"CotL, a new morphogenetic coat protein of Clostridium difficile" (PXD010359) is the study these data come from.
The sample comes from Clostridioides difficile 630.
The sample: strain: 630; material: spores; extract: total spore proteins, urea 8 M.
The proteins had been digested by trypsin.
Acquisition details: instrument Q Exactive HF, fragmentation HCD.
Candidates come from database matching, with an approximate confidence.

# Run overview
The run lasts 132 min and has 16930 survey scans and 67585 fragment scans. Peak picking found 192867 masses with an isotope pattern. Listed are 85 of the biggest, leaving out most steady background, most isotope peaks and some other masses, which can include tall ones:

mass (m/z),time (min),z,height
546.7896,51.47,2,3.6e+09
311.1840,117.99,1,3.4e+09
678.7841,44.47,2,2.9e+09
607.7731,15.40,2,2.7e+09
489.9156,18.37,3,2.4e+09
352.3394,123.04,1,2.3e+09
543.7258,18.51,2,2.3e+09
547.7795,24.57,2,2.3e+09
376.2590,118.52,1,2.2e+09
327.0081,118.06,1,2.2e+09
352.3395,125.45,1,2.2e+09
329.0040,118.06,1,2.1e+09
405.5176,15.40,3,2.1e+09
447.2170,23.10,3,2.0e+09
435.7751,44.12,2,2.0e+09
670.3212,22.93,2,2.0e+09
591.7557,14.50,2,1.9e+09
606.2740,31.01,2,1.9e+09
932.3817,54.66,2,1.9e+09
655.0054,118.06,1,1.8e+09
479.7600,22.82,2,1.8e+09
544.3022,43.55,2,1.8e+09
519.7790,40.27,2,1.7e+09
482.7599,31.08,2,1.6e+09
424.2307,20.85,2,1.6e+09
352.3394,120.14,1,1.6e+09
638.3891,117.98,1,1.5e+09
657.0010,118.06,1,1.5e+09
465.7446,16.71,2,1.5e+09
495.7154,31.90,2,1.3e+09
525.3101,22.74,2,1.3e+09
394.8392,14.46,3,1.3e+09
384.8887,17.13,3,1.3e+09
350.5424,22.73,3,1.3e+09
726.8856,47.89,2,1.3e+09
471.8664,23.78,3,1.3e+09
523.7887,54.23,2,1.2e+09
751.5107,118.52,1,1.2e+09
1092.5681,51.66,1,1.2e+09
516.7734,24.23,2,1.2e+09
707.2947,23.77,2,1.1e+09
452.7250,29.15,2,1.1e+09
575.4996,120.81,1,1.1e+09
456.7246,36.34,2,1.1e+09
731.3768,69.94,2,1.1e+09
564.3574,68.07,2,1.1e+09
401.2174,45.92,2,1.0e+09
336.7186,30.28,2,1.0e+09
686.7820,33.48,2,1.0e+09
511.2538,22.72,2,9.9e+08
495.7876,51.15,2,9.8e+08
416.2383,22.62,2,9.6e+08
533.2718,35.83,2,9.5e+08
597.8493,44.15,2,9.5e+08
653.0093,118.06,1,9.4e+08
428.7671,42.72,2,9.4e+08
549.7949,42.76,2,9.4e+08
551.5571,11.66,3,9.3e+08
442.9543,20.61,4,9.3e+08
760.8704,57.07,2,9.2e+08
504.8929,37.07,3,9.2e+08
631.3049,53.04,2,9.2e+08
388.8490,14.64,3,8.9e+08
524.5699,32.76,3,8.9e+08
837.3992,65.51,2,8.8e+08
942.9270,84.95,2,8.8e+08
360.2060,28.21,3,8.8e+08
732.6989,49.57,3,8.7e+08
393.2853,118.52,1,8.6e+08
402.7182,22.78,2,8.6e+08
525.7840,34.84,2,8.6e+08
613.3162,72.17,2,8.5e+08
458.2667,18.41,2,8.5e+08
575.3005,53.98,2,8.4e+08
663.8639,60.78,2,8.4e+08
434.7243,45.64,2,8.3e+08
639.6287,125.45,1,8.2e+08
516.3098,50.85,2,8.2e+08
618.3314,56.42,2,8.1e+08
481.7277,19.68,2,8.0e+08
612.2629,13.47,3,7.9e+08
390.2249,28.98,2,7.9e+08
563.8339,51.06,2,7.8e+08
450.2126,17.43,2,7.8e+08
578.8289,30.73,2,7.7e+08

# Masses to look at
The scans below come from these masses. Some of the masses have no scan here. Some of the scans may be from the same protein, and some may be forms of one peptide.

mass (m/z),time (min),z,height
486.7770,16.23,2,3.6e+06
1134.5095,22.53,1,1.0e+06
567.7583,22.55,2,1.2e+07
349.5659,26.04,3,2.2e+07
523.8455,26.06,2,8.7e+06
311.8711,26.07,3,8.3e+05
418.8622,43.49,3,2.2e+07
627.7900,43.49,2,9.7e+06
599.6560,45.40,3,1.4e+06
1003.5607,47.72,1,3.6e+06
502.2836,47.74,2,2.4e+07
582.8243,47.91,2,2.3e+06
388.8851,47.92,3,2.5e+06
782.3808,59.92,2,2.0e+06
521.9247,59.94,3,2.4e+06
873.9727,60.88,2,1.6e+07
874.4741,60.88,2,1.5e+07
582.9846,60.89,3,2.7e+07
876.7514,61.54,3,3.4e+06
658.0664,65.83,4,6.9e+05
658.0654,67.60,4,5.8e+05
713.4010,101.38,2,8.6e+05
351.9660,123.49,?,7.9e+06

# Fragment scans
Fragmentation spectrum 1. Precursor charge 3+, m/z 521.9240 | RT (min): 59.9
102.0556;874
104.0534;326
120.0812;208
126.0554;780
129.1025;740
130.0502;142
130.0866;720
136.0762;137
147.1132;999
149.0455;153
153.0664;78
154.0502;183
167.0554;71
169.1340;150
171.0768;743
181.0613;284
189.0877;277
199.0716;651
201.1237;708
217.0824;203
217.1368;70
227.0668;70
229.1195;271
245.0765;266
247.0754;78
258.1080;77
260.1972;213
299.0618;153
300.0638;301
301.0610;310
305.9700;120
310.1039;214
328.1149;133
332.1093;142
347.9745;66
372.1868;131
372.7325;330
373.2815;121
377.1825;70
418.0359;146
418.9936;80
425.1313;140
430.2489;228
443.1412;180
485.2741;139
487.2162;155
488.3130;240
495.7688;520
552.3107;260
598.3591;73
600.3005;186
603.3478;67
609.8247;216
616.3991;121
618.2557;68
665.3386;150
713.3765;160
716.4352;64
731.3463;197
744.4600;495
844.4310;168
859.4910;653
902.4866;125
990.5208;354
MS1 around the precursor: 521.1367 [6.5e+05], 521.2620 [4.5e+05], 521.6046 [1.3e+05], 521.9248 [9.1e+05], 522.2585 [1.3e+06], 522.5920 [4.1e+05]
Fragment annotation:
* 147.1132 = y1
* 260.1972 = y2
* 373.2815 = y3
* 488.3130 = y4
* 616.3991 = y5
* 744.4600 = y7
* 372.7325 = y7^2
* 859.4910 = y8
* 430.2489 = y8^2
* 495.7688 = y9^2
* 552.3107 = y10^2
* 609.8247 = y11^2
* 217.0824 = b2
* 129.1025 = y1-H2O
* 130.0866 = y1-NH3
* 665.3386 = y12-H2O^2
* 199.0716 = b2-H2O
* 328.1149 = b3-H2O
* 443.1412 = b4-H2O
* 102.0556 = a1
* 189.0877 = a2
* 201.1237 = internal DL-CO
* 227.0668 = internal ED-H2O
* 229.1195 = internal DL
* 245.0765 = internal ED
* 247.0754 = internal MD
* 332.1093 = internal SED
* 372.1868 = internal DGAK
* 104.0534 = imm. M
Interpretation: ESEDLMDGAKDIIK (high)
Source protein: Ribonuclease J (rnj, Q18BF6)

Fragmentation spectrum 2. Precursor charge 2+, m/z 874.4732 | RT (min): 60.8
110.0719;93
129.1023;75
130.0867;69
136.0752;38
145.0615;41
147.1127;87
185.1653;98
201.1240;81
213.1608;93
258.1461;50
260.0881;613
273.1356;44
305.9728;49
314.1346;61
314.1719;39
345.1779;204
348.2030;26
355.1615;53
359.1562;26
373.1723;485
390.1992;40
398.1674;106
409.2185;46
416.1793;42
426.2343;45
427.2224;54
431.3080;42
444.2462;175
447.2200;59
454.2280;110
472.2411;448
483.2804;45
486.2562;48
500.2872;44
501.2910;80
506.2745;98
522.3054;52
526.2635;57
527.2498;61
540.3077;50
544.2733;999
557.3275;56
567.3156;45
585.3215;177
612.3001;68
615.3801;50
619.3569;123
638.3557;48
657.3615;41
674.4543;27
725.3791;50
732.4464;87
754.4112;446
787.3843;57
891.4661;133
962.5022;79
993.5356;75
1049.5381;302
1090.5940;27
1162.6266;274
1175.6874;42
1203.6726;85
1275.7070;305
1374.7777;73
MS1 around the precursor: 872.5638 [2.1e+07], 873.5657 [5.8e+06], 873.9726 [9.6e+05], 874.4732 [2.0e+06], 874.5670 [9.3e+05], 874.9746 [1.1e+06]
Fragment annotation:
* 147.1127 = y1
* 390.1992 = y3
* 447.2200 = y4
* 544.2733 = y5
* 657.3615 = y6
* 754.4112 = y7
* 891.4661 = y8
* 962.5022 = y9
* 1049.5381 = y10
* 1162.6266 = y11
* 1275.7070 = y12
* 638.3557 = y12^2
* 1374.7777 = y13
* 145.0615 = b2
* 260.0881 = b3
* 373.1723 = b4
* 472.2411 = b5
* 585.3215 = b6
* 993.5356 = b10
* 1090.5940 = b11
* 1203.6726 = b12
* 129.1023 = y1-H2O
* 130.0867 = y1-NH3
* 258.1461 = y2-H2O
* 526.2635 = y5-H2O
* 527.2498 = y5-NH3
* 355.1615 = b4-H2O
* 454.2280 = b5-H2O
* 567.3156 = b6-H2O
* 345.1779 = a4
* 444.2462 = a5
* 557.3275 = a6
* 1175.6874 = a12
* 185.1653 = internal LV-CO
* 201.1240 = internal IS
* 213.1608 = internal LV
* 348.2030 = internal HPI
* 398.1674 = internal PGNE
* 409.2185 = internal ISAH
* 110.0719 = imm. H
Interpretation: SGDLVIISAHPIPGNEK isolated at M+1 (high)
Source protein: Ribonuclease J (rnj, Q18BF6)

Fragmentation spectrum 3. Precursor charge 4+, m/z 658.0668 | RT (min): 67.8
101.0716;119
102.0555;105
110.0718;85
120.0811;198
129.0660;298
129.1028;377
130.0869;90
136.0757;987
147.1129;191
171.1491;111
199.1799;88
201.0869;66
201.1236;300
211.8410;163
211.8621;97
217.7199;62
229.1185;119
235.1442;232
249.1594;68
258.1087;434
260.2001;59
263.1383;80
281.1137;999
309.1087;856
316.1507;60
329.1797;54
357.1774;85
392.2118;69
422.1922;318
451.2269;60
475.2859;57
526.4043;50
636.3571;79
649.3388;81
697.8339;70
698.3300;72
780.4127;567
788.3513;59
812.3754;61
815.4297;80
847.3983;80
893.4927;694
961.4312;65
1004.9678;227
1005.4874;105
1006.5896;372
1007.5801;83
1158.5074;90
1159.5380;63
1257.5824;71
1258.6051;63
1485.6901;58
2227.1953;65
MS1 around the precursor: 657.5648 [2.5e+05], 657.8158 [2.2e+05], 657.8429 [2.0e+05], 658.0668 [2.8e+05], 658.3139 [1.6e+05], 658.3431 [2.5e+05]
Fragment annotation:
* 147.1129 = y1
* 260.2001 = y2
* 1158.5074 = y10
* 1257.5824 = y11
* 697.8339 = y12^2
* 847.3983 = y15^2
* 1004.9678 = y18^2
* 129.0660 = b2
* 258.1087 = b3
* 357.1774 = b4
* 1005.4874 = b10
* 129.1028 = y1-H2O
* 130.0869 = y1-NH3
* 788.3513 = y6-H2O
* 101.0716 = a2
* 329.1797 = a4
* 316.1507 = internal SDI
* 102.0555 = imm. E
* 110.0718 = imm. H
* 136.0757 = imm. Y
* 698.3300 = y12^2 M+1
Interpretation: GAEVVYSDIADIHVSGHAC[Carbamidomethyl]QEELK isolated at M+2 (fairly high)
Source protein: Ribonuclease J (rnj, Q18BF6)

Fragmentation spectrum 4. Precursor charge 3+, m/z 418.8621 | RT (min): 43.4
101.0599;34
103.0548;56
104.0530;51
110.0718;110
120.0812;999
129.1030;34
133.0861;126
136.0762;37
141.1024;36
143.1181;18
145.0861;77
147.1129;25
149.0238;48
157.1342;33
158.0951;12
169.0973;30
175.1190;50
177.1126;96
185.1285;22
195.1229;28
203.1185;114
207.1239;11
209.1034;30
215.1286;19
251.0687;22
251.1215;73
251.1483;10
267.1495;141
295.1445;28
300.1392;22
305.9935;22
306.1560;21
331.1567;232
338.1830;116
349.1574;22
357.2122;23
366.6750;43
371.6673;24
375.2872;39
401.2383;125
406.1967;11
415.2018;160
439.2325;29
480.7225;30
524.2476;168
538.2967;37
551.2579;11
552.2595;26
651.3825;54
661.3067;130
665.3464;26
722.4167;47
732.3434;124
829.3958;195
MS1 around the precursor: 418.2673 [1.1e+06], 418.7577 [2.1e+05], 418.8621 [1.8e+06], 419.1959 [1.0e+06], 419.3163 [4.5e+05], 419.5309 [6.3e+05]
Fragment annotation:
* 175.1190 = y1
* 338.1830 = y2
* 524.2476 = y4
* 661.3067 = y5
* 331.1567 = y5^2
* 732.3434 = y6
* 366.6750 = y6^2
* 829.3958 = y7
* 415.2018 = y7^2
* 480.7225 = y8^2
* 295.1445 = b2
* 158.0951 = y1-NH3
* 406.1967 = y7-H2O^2
* 267.1495 = a2
* 141.1024 = internal PA-CO
* 169.0973 = internal PA
* 209.1034 = internal AH
* 300.1392 = internal MPA
* 306.1560 = internal PAH
* 104.0530 = imm. M
* 110.0718 = imm. H
* 120.0812 = imm. F
* 136.0762 = imm. Y
Interpretation: FFMPAHGEYR (high)
Source protein: Ribonuclease J (rnj, Q18BF6)

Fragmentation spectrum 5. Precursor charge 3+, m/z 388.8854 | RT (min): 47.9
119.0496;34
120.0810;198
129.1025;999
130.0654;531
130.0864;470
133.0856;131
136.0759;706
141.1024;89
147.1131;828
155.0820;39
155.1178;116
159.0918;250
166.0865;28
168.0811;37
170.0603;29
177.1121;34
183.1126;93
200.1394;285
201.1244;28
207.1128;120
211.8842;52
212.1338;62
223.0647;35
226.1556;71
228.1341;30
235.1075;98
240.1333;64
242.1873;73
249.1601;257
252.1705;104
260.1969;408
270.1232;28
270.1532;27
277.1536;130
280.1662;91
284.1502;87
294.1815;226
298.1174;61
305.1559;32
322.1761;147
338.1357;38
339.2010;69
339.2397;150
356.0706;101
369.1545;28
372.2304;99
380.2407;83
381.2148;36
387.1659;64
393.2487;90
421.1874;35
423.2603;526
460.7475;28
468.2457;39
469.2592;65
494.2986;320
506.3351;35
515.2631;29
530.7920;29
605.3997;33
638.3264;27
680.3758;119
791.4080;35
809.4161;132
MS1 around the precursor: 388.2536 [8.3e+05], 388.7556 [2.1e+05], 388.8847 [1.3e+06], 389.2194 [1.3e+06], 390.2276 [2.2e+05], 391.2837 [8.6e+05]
Fragment annotation:
* 147.1131 = y1
* 260.1969 = y2
* 423.2603 = y3
* 212.1338 = y3^2
* 494.2986 = y4
* 680.3758 = y5
* 809.4161 = y6
* 469.2592 = y7^2
* 228.1341 = b2
* 129.1025 = y1-H2O
* 130.0864 = y1-NH3
* 242.1873 = y2-H2O
* 791.4080 = y6-H2O
* 460.7475 = y7-NH3^2
* 339.2010 = b3-NH3
* 468.2457 = b4-NH3
* 200.1394 = a2
* 207.1128 = internal AY-CO
* 235.1075 = internal AY
* 249.1601 = internal YL-CO
* 277.1536 = internal YL
* 369.1545 = internal EWA-H2O
* 387.1659 = internal EWA
* 421.1874 = internal WAY
* 515.2631 = internal KEWA
* 136.0759 = imm. Y
* 159.0918 = imm. W
Interpretation: NIKEWAYLK (high)
Source protein: Ribonuclease J (rnj, Q18BF6)

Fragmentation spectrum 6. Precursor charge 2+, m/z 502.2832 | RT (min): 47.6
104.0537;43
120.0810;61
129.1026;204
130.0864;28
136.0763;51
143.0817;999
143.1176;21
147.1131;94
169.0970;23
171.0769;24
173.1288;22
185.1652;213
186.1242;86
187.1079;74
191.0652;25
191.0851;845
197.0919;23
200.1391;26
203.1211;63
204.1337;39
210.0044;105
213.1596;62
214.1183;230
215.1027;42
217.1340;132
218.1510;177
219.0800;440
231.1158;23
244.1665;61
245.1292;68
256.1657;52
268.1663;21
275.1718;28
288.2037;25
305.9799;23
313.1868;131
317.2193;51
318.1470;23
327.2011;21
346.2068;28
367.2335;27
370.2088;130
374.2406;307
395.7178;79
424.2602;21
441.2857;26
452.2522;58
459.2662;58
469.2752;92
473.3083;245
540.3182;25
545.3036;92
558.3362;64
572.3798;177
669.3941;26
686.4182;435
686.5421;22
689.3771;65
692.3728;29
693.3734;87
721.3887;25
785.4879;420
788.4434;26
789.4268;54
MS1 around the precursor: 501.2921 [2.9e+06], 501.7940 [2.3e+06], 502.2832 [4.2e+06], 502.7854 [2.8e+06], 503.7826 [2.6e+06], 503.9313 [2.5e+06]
Fragment annotation:
* 147.1131 = y1
* 218.1510 = y2
* 317.2193 = y3
* 374.2406 = y4
* 473.3083 = y5
* 572.3798 = y6
* 686.4182 = y7
* 785.4879 = y8
* 219.0800 = b2
* 318.1470 = b3
* 129.1026 = y1-H2O
* 130.0864 = y1-NH3
* 200.1391 = y2-H2O
* 669.3941 = y7-NH3
* 191.0851 = a2
* 186.1242 = internal VN-CO
* 203.1211 = internal MV-CO
* 214.1183 = internal VN
* 231.1158 = internal MV
* 256.1657 = internal VVG
* 313.1868 = internal VNV
* 327.2011 = internal VGVA
* 370.2088 = internal NVVG
* 104.0537 = imm. M
Interpretation: SMVNVVGVAK (high)
Source protein: Ribonuclease J (rnj, Q18BF6)

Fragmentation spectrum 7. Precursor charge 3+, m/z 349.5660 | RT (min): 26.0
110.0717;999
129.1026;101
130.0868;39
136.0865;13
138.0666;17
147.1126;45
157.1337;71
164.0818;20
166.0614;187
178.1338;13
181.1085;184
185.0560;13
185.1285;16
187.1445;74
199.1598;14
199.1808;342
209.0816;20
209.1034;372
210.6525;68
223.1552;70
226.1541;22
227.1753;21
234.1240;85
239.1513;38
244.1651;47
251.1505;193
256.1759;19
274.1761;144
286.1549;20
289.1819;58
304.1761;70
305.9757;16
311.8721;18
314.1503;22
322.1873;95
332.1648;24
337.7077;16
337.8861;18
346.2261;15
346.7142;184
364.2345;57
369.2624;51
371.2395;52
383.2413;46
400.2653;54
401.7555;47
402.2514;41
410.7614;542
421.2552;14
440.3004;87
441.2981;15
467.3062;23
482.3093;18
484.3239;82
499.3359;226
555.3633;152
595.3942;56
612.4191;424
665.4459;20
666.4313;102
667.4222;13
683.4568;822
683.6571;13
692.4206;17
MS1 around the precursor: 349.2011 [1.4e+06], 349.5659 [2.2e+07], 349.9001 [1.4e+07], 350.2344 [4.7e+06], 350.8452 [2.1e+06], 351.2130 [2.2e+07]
Fragment annotation:
* 147.1126 = y1
* 244.1651 = y2
* 400.2653 = y3
* 499.3359 = y4
* 612.4191 = y5
* 683.4568 = y6
* 410.7614 = y7^2
* 274.1761 = y7^3
* 467.3062 = y8^2
* 311.8721 = y8^3
* 227.1753 = b2
* 364.2345 = b3
* 129.1026 = y1-H2O
* 130.0868 = y1-NH3
* 226.1541 = y2-H2O
* 383.2413 = y3-NH3
* 482.3093 = y4-NH3
* 595.3942 = y5-NH3
* 666.4313 = y6-NH3
* 402.2514 = y7-NH3^2
* 346.2261 = b3-H2O
* 199.1808 = a2
* 157.1337 = internal AL-CO
* 181.1085 = internal HA-CO
* 185.1285 = internal AL
* 209.1034 = internal HA
* 223.1552 = internal IH-CO
* 251.1505 = internal IH
* 256.1759 = internal VR
* 322.1873 = internal IHA
* 369.2624 = internal LVR
* 421.2552 = internal HALV
* 440.3004 = internal ALVR
* 110.0717 = imm. H
Interpretation: LIHALVRPK (high)
Source protein: Ribonuclease J (rnj, Q18BF6)

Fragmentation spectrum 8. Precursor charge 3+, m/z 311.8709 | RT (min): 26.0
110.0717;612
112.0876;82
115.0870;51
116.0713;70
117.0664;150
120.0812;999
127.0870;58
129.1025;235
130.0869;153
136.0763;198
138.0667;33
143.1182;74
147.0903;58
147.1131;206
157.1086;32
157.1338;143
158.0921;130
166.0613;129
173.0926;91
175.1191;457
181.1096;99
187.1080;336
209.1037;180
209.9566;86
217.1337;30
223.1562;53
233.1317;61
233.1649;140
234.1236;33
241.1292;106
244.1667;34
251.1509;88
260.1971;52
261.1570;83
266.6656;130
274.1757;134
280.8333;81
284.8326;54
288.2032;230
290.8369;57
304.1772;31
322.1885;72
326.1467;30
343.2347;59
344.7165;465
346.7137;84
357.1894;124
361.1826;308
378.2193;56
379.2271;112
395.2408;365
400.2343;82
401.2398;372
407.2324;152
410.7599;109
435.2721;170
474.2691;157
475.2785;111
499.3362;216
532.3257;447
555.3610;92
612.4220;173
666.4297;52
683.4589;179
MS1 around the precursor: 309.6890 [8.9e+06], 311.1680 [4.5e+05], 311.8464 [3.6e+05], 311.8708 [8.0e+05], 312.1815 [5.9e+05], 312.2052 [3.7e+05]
Against scan 7, this peptide measures about 113.09 Da lighter. The two peak together, so the shorter may have broken off the longer in the ion source. Shared peaks include scan 7's y1, y2, y4, y5, y6, y7^2 and y7^3. Moved by the same mass: scan 7's b3 to 251.1509 (b2 here).
Fragment annotation:
* 147.1131 = y1
* 244.1667 = y2
* 499.3362 = y4
* 612.4220 = y5
* 683.4589 = y6
* 410.7599 = y7^2
* 274.1757 = y7^3
* 251.1509 = b2
* 322.1885 = b3
* 435.2721 = b4
* 129.1025 = y1-H2O
* 130.0869 = y1-NH3
* 666.4297 = y6-NH3
* 304.1772 = b3-H2O
* 223.1562 = a2
* 110.0717 = imm. H
* 112.0876 = imm. R-NH3
Interpretation: IHALVRPK (high)
Source protein: Ribonuclease J (rnj, Q18BF6)

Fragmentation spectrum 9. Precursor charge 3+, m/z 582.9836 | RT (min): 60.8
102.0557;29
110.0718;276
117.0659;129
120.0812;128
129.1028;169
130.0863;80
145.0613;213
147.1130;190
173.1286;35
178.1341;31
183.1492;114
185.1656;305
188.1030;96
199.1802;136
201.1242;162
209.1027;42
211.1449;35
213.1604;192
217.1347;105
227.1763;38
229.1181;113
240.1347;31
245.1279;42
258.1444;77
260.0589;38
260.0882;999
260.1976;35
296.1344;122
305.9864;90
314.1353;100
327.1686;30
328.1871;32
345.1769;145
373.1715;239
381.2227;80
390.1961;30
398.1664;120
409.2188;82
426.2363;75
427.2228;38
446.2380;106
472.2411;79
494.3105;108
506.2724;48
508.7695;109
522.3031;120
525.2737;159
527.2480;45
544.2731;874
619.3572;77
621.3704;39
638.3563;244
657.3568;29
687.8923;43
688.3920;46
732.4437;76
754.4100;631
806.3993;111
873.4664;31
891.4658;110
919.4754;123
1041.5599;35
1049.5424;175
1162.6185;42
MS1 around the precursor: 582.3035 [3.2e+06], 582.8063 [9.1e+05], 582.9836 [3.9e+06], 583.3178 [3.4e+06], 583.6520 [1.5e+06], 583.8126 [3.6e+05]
Fragment annotation:
* 147.1130 = y1
* 390.1961 = y3
* 544.2731 = y5
* 657.3568 = y6
* 754.4100 = y7
* 891.4658 = y8
* 446.2380 = y8^2
* 1049.5424 = y10
* 525.2737 = y10^2
* 1162.6185 = y11
* 638.3563 = y12^2
* 687.8923 = y13^2
* 145.0613 = b2
* 260.0882 = b3
* 373.1715 = b4
* 472.2411 = b5
* 129.1028 = y1-H2O
* 130.0863 = y1-NH3
* 258.1444 = y2-H2O
* 527.2480 = y5-NH3
* 873.4664 = y8-H2O
* 117.0659 = a2
* 345.1769 = a4
* 173.1286 = internal IS-CO
* 183.1492 = internal PI-CO
* 185.1656 = internal LV-CO
* 199.1802 = internal II-CO
* 201.1242 = internal IS
* 209.1027 = internal AH
* 211.1449 = internal PI
* 213.1604 = internal LV
* 227.1763 = internal II
* 229.1181 = internal DL
* 296.1344 = internal SAH
* 328.1871 = internal DLV
* 398.1664 = internal PGNE
* 409.2188 = internal ISAH
* 102.0557 = imm. E
* 110.0718 = imm. H
* 688.3920 = y13^2 M+1
Interpretation: SGDLVIISAHPIPGNEK (high)
Source protein: Ribonuclease J (rnj, Q18BF6)

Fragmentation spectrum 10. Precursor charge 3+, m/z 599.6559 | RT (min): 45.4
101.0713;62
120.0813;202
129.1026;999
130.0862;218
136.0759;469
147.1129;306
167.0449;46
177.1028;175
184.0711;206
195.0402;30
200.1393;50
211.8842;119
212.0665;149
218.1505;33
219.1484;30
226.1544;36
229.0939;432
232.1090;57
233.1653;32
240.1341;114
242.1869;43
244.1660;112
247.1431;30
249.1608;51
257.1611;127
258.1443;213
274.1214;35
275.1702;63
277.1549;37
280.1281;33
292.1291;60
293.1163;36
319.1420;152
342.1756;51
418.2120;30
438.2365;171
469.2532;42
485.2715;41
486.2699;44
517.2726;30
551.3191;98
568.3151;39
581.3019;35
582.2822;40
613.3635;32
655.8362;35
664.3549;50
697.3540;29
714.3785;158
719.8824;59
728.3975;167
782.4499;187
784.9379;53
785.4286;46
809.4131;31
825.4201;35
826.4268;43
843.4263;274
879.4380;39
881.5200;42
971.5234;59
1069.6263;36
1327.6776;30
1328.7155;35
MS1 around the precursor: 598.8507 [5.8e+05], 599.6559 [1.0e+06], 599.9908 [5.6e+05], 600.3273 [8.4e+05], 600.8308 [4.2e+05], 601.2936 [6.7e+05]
Fragment annotation:
* 147.1129 = y1
* 275.1702 = y2
* 438.2365 = y3
* 551.3191 = y4
* 714.3785 = y5
* 843.4263 = y6
* 971.5234 = y7
* 486.2699 = y7^2
* 1327.6776 = y10
* 664.3549 = y10^2
* 728.3975 = y11^2
* 784.9379 = y12^2
* 229.0939 = b2
* 342.1756 = b3
* 826.4268 = b7
* 129.1026 = y1-H2O
* 130.0862 = y1-NH3
* 257.1611 = y2-H2O
* 258.1443 = y2-NH3
* 697.3540 = y5-NH3
* 825.4201 = y6-H2O
* 655.8362 = y10-NH3^2
* 719.8824 = y11-NH3^2
* 212.0665 = b2-NH3
* 581.3019 = b5-H2O
* 582.2822 = b5-NH3
* 809.4131 = b7-NH3
* 469.2532 = b8-NH3^2
* 242.1869 = internal IK
* 249.1608 = internal YL-CO
* 277.1549 = internal YL
* 292.1291 = internal YQ
* 485.2715 = internal NIKE
* 101.0713 = imm. Q
* 136.0759 = imm. Y
Interpretation: NNIKENLKEYLYQK (high)
Source protein: Ribonuclease J (rnj, Q18BF6)

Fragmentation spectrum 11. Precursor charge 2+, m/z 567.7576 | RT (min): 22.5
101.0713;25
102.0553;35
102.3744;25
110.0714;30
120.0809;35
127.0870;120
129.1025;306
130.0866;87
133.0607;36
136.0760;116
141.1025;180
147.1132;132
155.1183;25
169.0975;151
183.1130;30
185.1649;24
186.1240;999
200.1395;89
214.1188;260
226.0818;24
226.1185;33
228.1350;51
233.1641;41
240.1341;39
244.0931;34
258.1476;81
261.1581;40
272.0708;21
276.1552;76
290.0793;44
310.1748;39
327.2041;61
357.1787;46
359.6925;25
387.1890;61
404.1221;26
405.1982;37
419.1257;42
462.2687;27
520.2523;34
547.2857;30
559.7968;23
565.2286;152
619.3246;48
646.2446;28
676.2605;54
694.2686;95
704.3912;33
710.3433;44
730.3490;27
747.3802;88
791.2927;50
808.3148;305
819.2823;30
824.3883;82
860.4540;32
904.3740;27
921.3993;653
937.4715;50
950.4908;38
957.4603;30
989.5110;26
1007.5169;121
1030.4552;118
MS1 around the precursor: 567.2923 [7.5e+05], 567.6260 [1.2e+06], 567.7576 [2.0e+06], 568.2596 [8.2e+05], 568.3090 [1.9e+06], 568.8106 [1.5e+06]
Fragment annotation:
* 147.1132 = y1
* 276.1552 = y2
* 405.1982 = y3
* 565.2286 = y4
* 694.2686 = y5
* 808.3148 = y6
* 921.3993 = y7
* 214.1188 = b2
* 327.2041 = b3
* 129.1025 = y1-H2O
* 130.0866 = y1-NH3
* 258.1476 = y2-H2O
* 387.1890 = y3-H2O
* 676.2605 = y5-H2O
* 791.2927 = y6-NH3
* 904.3740 = y7-NH3
* 310.1748 = b3-NH3
* 186.1240 = a2
* 200.1395 = internal LN-CO
* 226.0818 = internal NE-H2O
* 228.1350 = internal LN
* 244.0931 = internal NE
* 272.0708 = internal EC[Carbamidomethyl]-H2O
* 290.0793 = internal EC[Carbamidomethyl]
* 357.1787 = internal LNE
* 404.1221 = internal NEC[Carbamidomethyl]
* 419.1257 = internal EC[Carbamidomethyl]E
* 102.0553 = imm. E
Interpretation: NVLNEC[Carbamidomethyl]EEK (high)
Source protein: Ribonuclease J (rnj, Q18BF6)

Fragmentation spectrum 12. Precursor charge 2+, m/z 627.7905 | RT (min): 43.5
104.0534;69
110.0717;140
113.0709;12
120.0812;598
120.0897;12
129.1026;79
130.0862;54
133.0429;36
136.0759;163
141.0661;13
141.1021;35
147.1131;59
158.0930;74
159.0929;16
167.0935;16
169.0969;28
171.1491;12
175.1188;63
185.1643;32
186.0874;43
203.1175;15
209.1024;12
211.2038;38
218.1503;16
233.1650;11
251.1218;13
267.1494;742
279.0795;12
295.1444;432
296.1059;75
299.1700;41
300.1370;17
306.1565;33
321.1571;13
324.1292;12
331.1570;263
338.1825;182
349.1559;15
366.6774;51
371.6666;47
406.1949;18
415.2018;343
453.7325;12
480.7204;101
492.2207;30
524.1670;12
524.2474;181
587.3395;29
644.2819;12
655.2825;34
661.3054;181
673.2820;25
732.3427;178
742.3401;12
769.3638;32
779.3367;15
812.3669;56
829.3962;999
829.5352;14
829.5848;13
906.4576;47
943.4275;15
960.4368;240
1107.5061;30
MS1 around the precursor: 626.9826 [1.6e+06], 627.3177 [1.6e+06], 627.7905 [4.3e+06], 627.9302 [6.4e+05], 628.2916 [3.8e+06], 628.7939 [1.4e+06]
Same neutral mass as scan 4, at another charge and at about the same time. Recurring here: scan 4's y4, y5, y5^2, y6, y6^2, y7, y7^2 and y8^2.
Fragment annotation:
* 175.1188 = y1
* 338.1825 = y2
* 524.2474 = y4
* 661.3054 = y5
* 331.1570 = y5^2
* 732.3427 = y6
* 366.6774 = y6^2
* 829.3962 = y7
* 415.2018 = y7^2
* 960.4368 = y8
* 480.7204 = y8^2
* 1107.5061 = y9
* 295.1444 = b2
* 158.0930 = y1-NH3
* 321.1571 = y2-NH3
* 644.2819 = y5-NH3
* 812.3669 = y7-NH3
* 406.1949 = y7-H2O^2
* 267.1494 = a2
* 141.1021 = internal PA-CO
* 169.0969 = internal PA
* 209.1024 = internal AH
* 300.1370 = internal MPA
* 306.1565 = internal PAH
* 324.1292 = internal HGE
* 492.2207 = internal PAHGE
* 655.2825 = internal PAHGEY
* 104.0534 = imm. M
* 110.0717 = imm. H
* 120.0812 = imm. F
* 136.0759 = imm. Y
Interpretation: FFMPAHGEYR (high)
Source protein: Ribonuclease J (rnj, Q18BF6)

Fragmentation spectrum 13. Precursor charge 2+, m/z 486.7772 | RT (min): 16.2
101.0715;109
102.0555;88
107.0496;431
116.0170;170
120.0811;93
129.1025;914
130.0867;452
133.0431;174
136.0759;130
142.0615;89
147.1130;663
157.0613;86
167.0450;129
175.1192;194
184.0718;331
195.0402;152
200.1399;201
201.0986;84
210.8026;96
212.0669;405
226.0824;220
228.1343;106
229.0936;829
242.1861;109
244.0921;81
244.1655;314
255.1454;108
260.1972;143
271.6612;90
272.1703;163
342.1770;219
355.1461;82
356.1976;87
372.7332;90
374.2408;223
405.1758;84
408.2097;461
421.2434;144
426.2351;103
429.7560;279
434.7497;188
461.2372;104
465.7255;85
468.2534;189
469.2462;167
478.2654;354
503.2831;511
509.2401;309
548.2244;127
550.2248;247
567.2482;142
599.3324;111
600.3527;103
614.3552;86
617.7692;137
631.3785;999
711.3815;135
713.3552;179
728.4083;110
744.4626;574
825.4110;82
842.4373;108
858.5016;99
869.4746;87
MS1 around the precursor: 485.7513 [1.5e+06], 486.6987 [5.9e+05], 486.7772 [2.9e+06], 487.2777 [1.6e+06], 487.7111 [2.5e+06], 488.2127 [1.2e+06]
Fragment annotation:
* 147.1130 = y1
* 260.1972 = y2
* 374.2408 = y3
* 503.2831 = y4
* 631.3785 = y5
* 744.4626 = y6
* 372.7332 = y6^2
* 858.5016 = y7
* 429.7560 = y7^2
* 229.0936 = b2
* 342.1770 = b3
* 713.3552 = b6
* 129.1025 = y1-H2O
* 130.0867 = y1-NH3
* 242.1861 = y2-H2O
* 614.3552 = y5-NH3
* 421.2434 = y7-NH3^2
* 212.0669 = b2-NH3
* 201.0986 = a2
* 478.2654 = p-NH3^2
* 200.1399 = internal NI-CO
* 226.0824 = internal EN-H2O
* 228.1343 = internal NI
* 244.0921 = internal EN
* 102.0555 = imm. E
Interpretation: NNIKENLK (low); NNLKENIK (low)
Leucine and isoleucine cannot be told apart here.
Source protein: Ribonuclease J (rnj, Q18BF6)

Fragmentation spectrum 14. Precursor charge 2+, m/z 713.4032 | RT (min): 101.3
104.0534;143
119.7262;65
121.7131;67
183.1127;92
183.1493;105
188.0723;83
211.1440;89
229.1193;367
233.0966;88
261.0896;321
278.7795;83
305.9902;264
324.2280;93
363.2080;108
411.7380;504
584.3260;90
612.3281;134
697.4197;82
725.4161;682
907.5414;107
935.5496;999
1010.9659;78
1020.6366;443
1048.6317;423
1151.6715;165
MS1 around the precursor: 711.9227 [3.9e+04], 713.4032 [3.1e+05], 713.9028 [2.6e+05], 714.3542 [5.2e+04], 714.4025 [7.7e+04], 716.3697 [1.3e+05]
Fragment annotation:
* 612.3281 = b5
* 725.4161 = b6
* 363.2080 = b6^2
* 411.7380 = b7^2
* 935.5496 = b8
* 1048.6317 = b9
* 229.1193 = y2-H2O
* 697.4197 = a6
* 1020.6366 = a9
* 183.1493 = internal LP-CO
* 211.1440 = internal LP
* 233.0966 = internal ME-CO
* 261.0896 = internal ME
* 324.2280 = internal ILP
* 104.0534 = imm. M
Interpretation: RNPMILPIIMEV (medium)
Source protein: Ribonuclease J (rnj, Q18BF6), if the peptide is right

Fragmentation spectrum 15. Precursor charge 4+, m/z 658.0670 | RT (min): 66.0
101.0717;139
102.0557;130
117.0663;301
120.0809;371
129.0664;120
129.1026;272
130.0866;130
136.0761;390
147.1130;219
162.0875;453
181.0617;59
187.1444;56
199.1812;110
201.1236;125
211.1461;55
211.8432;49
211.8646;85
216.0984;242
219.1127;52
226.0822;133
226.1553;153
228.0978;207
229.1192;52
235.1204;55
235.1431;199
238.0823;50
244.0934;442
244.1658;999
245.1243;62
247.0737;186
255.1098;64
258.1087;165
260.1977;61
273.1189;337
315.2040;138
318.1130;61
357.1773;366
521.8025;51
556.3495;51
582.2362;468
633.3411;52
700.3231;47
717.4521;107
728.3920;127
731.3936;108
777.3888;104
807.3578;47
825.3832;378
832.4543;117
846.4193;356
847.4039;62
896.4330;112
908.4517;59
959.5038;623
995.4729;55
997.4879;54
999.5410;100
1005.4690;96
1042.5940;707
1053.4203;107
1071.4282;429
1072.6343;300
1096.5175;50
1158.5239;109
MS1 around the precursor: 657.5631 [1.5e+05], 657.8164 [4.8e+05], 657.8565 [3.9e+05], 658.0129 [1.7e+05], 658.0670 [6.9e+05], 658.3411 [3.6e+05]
Fragment annotation:
* 147.1130 = y1
* 260.1977 = y2
* 1158.5239 = y10
* 847.4039 = y15^2
* 129.0664 = b2
* 258.1087 = b3
* 357.1773 = b4
* 129.1026 = y1-H2O
* 130.0866 = y1-NH3
* 101.0717 = a2
* 102.0557 = imm. E
* 136.0761 = imm. Y
Interpretation: GAEVVYSDIADIHVSGHAC[Carbamidomethyl]QEELK isolated at M+2 (fairly high)
Source protein: Ribonuclease J (rnj, Q18BF6)

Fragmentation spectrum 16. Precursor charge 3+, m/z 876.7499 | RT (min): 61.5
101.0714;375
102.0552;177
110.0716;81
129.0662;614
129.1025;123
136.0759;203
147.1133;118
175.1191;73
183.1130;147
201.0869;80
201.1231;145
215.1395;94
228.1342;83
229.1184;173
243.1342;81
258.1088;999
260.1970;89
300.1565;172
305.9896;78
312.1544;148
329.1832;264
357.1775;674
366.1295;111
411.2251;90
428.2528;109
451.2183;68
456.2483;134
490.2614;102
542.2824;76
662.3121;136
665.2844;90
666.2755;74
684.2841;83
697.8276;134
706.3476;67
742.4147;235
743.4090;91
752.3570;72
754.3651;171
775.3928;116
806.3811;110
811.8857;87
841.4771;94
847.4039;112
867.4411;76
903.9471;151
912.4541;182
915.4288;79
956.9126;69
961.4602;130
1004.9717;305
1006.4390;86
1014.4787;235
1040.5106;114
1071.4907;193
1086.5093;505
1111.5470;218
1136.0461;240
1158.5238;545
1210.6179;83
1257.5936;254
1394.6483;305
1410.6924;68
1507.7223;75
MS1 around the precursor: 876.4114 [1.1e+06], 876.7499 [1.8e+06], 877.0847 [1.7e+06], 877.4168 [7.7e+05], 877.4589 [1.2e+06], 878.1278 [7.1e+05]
Fragment annotation:
* 147.1133 = y1
* 260.1970 = y2
* 806.3811 = y6
* 1014.4787 = y8
* 1071.4907 = y9
* 1158.5238 = y10
* 1257.5936 = y11
* 1394.6483 = y12
* 697.8276 = y12^2
* 1507.7223 = y13
* 754.3651 = y13^2
* 811.8857 = y14^2
* 847.4039 = y15^2
* 903.9471 = y16^2
* 961.4602 = y17^2
* 1004.9717 = y18^2
* 1086.5093 = y19^2
* 1136.0461 = y20^2
* 129.0662 = b2
* 258.1088 = b3
* 357.1775 = b4
* 456.2483 = b5
* 706.3476 = b7
* 129.1025 = y1-H2O
* 101.0714 = a2
* 329.1832 = a4
* 428.2528 = a5
* 201.0869 = internal AE
* 201.1231 = internal EV-CO
* 215.1395 = internal EL-CO
* 229.1184 = internal EV
* 243.1342 = internal EL
* 300.1565 = internal AEV
* 366.1295 = internal YSD
* 102.0552 = imm. E
* 110.0716 = imm. H
* 136.0759 = imm. Y
Interpretation: GAEVVYSDIADIHVSGHAC[Carbamidomethyl]QEELK isolated at M+1 (high)
Source protein: Ribonuclease J (rnj, Q18BF6)

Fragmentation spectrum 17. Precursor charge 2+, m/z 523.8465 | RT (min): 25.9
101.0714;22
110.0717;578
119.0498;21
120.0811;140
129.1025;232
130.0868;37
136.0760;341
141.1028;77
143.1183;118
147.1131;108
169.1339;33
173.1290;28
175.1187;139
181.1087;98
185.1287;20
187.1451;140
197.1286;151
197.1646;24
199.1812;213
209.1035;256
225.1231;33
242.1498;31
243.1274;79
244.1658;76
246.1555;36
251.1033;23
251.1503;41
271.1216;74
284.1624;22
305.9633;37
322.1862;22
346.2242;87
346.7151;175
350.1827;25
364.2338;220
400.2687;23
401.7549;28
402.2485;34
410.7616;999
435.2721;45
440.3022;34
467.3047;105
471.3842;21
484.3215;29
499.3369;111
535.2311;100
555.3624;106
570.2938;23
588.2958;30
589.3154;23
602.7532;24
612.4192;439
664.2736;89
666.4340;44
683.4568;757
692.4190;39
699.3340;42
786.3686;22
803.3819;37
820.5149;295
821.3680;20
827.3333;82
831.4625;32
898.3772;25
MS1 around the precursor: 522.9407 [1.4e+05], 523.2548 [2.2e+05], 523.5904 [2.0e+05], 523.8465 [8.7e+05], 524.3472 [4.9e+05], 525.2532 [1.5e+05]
Same neutral mass as scan 7, at another charge and at about the same time. Recurring here: that scan's y1, y2, y3, y4, y5, y6, y7^2 and y8^2.
Fragment annotation:
* 147.1131 = y1
* 244.1658 = y2
* 400.2687 = y3
* 499.3369 = y4
* 612.4192 = y5
* 683.4568 = y6
* 820.5149 = y7
* 410.7616 = y7^2
* 467.3047 = y8^2
* 364.2338 = b3
* 435.2721 = b4
* 129.1025 = y1-H2O
* 130.0868 = y1-NH3
* 666.4340 = y6-NH3
* 402.2485 = y7-NH3^2
* 346.2242 = b3-H2O
* 199.1812 = a2
* 181.1087 = internal HA-CO
* 185.1287 = internal AL
* 209.1035 = internal HA
* 251.1503 = internal IH
* 322.1862 = internal IHA
* 110.0717 = imm. H
Interpretation: LIHALVRPK (high)
Source protein: Ribonuclease J (rnj, Q18BF6)

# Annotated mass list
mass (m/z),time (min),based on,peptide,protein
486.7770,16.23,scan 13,NNIKENLK (I or L uncertain),rnj
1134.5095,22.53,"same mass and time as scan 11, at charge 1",NVLNEC[Carbamidomethyl]EEK,rnj
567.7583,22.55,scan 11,NVLNEC[Carbamidomethyl]EEK,rnj
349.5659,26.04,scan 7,LIHALVRPK,rnj
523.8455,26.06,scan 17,LIHALVRPK,rnj
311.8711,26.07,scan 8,IHALVRPK,rnj
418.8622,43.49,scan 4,FFMPAHGEYR,rnj
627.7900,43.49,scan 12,FFMPAHGEYR,rnj
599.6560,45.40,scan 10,NNIKENLKEYLYQK,rnj
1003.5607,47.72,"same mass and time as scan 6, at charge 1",SMVNVVGVAK,rnj
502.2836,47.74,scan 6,SMVNVVGVAK,rnj
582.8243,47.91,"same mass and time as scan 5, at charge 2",NIKEWAYLK,rnj
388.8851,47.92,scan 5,NIKEWAYLK,rnj
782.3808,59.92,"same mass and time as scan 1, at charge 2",ESEDLMDGAKDIIK,rnj
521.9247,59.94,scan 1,ESEDLMDGAKDIIK,rnj
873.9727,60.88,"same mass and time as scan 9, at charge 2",SGDLVIISAHPIPGNEK,rnj
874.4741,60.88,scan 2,SGDLVIISAHPIPGNEK isolated at M+1,rnj
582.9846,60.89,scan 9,SGDLVIISAHPIPGNEK,rnj
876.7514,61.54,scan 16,GAEVVYSDIADIHVSGHAC[Carbamidomethyl]QEELK isolated at M+1,rnj
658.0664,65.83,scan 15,GAEVVYSDIADIHVSGHAC[Carbamidomethyl]QEELK isolated at M+2,rnj
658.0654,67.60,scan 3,GAEVVYSDIADIHVSGHAC[Carbamidomethyl]QEELK isolated at M+2,rnj
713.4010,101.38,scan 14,RNPMILPIIMEV (uncertain),"rnj, if the peptide is right"
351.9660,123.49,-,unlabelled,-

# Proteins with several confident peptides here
- Scans 1, 2, 3, 4, 5, 6, 7, 8, 9, 10, 11, 12, 13, 15, 16 and 17: 11 peptides of Ribonuclease J (rnj, Q18BF6). These scans cover residues 261-270, 326-342, 355-397 and 499-544 of its 558 residues. Scan 14 may belong here too.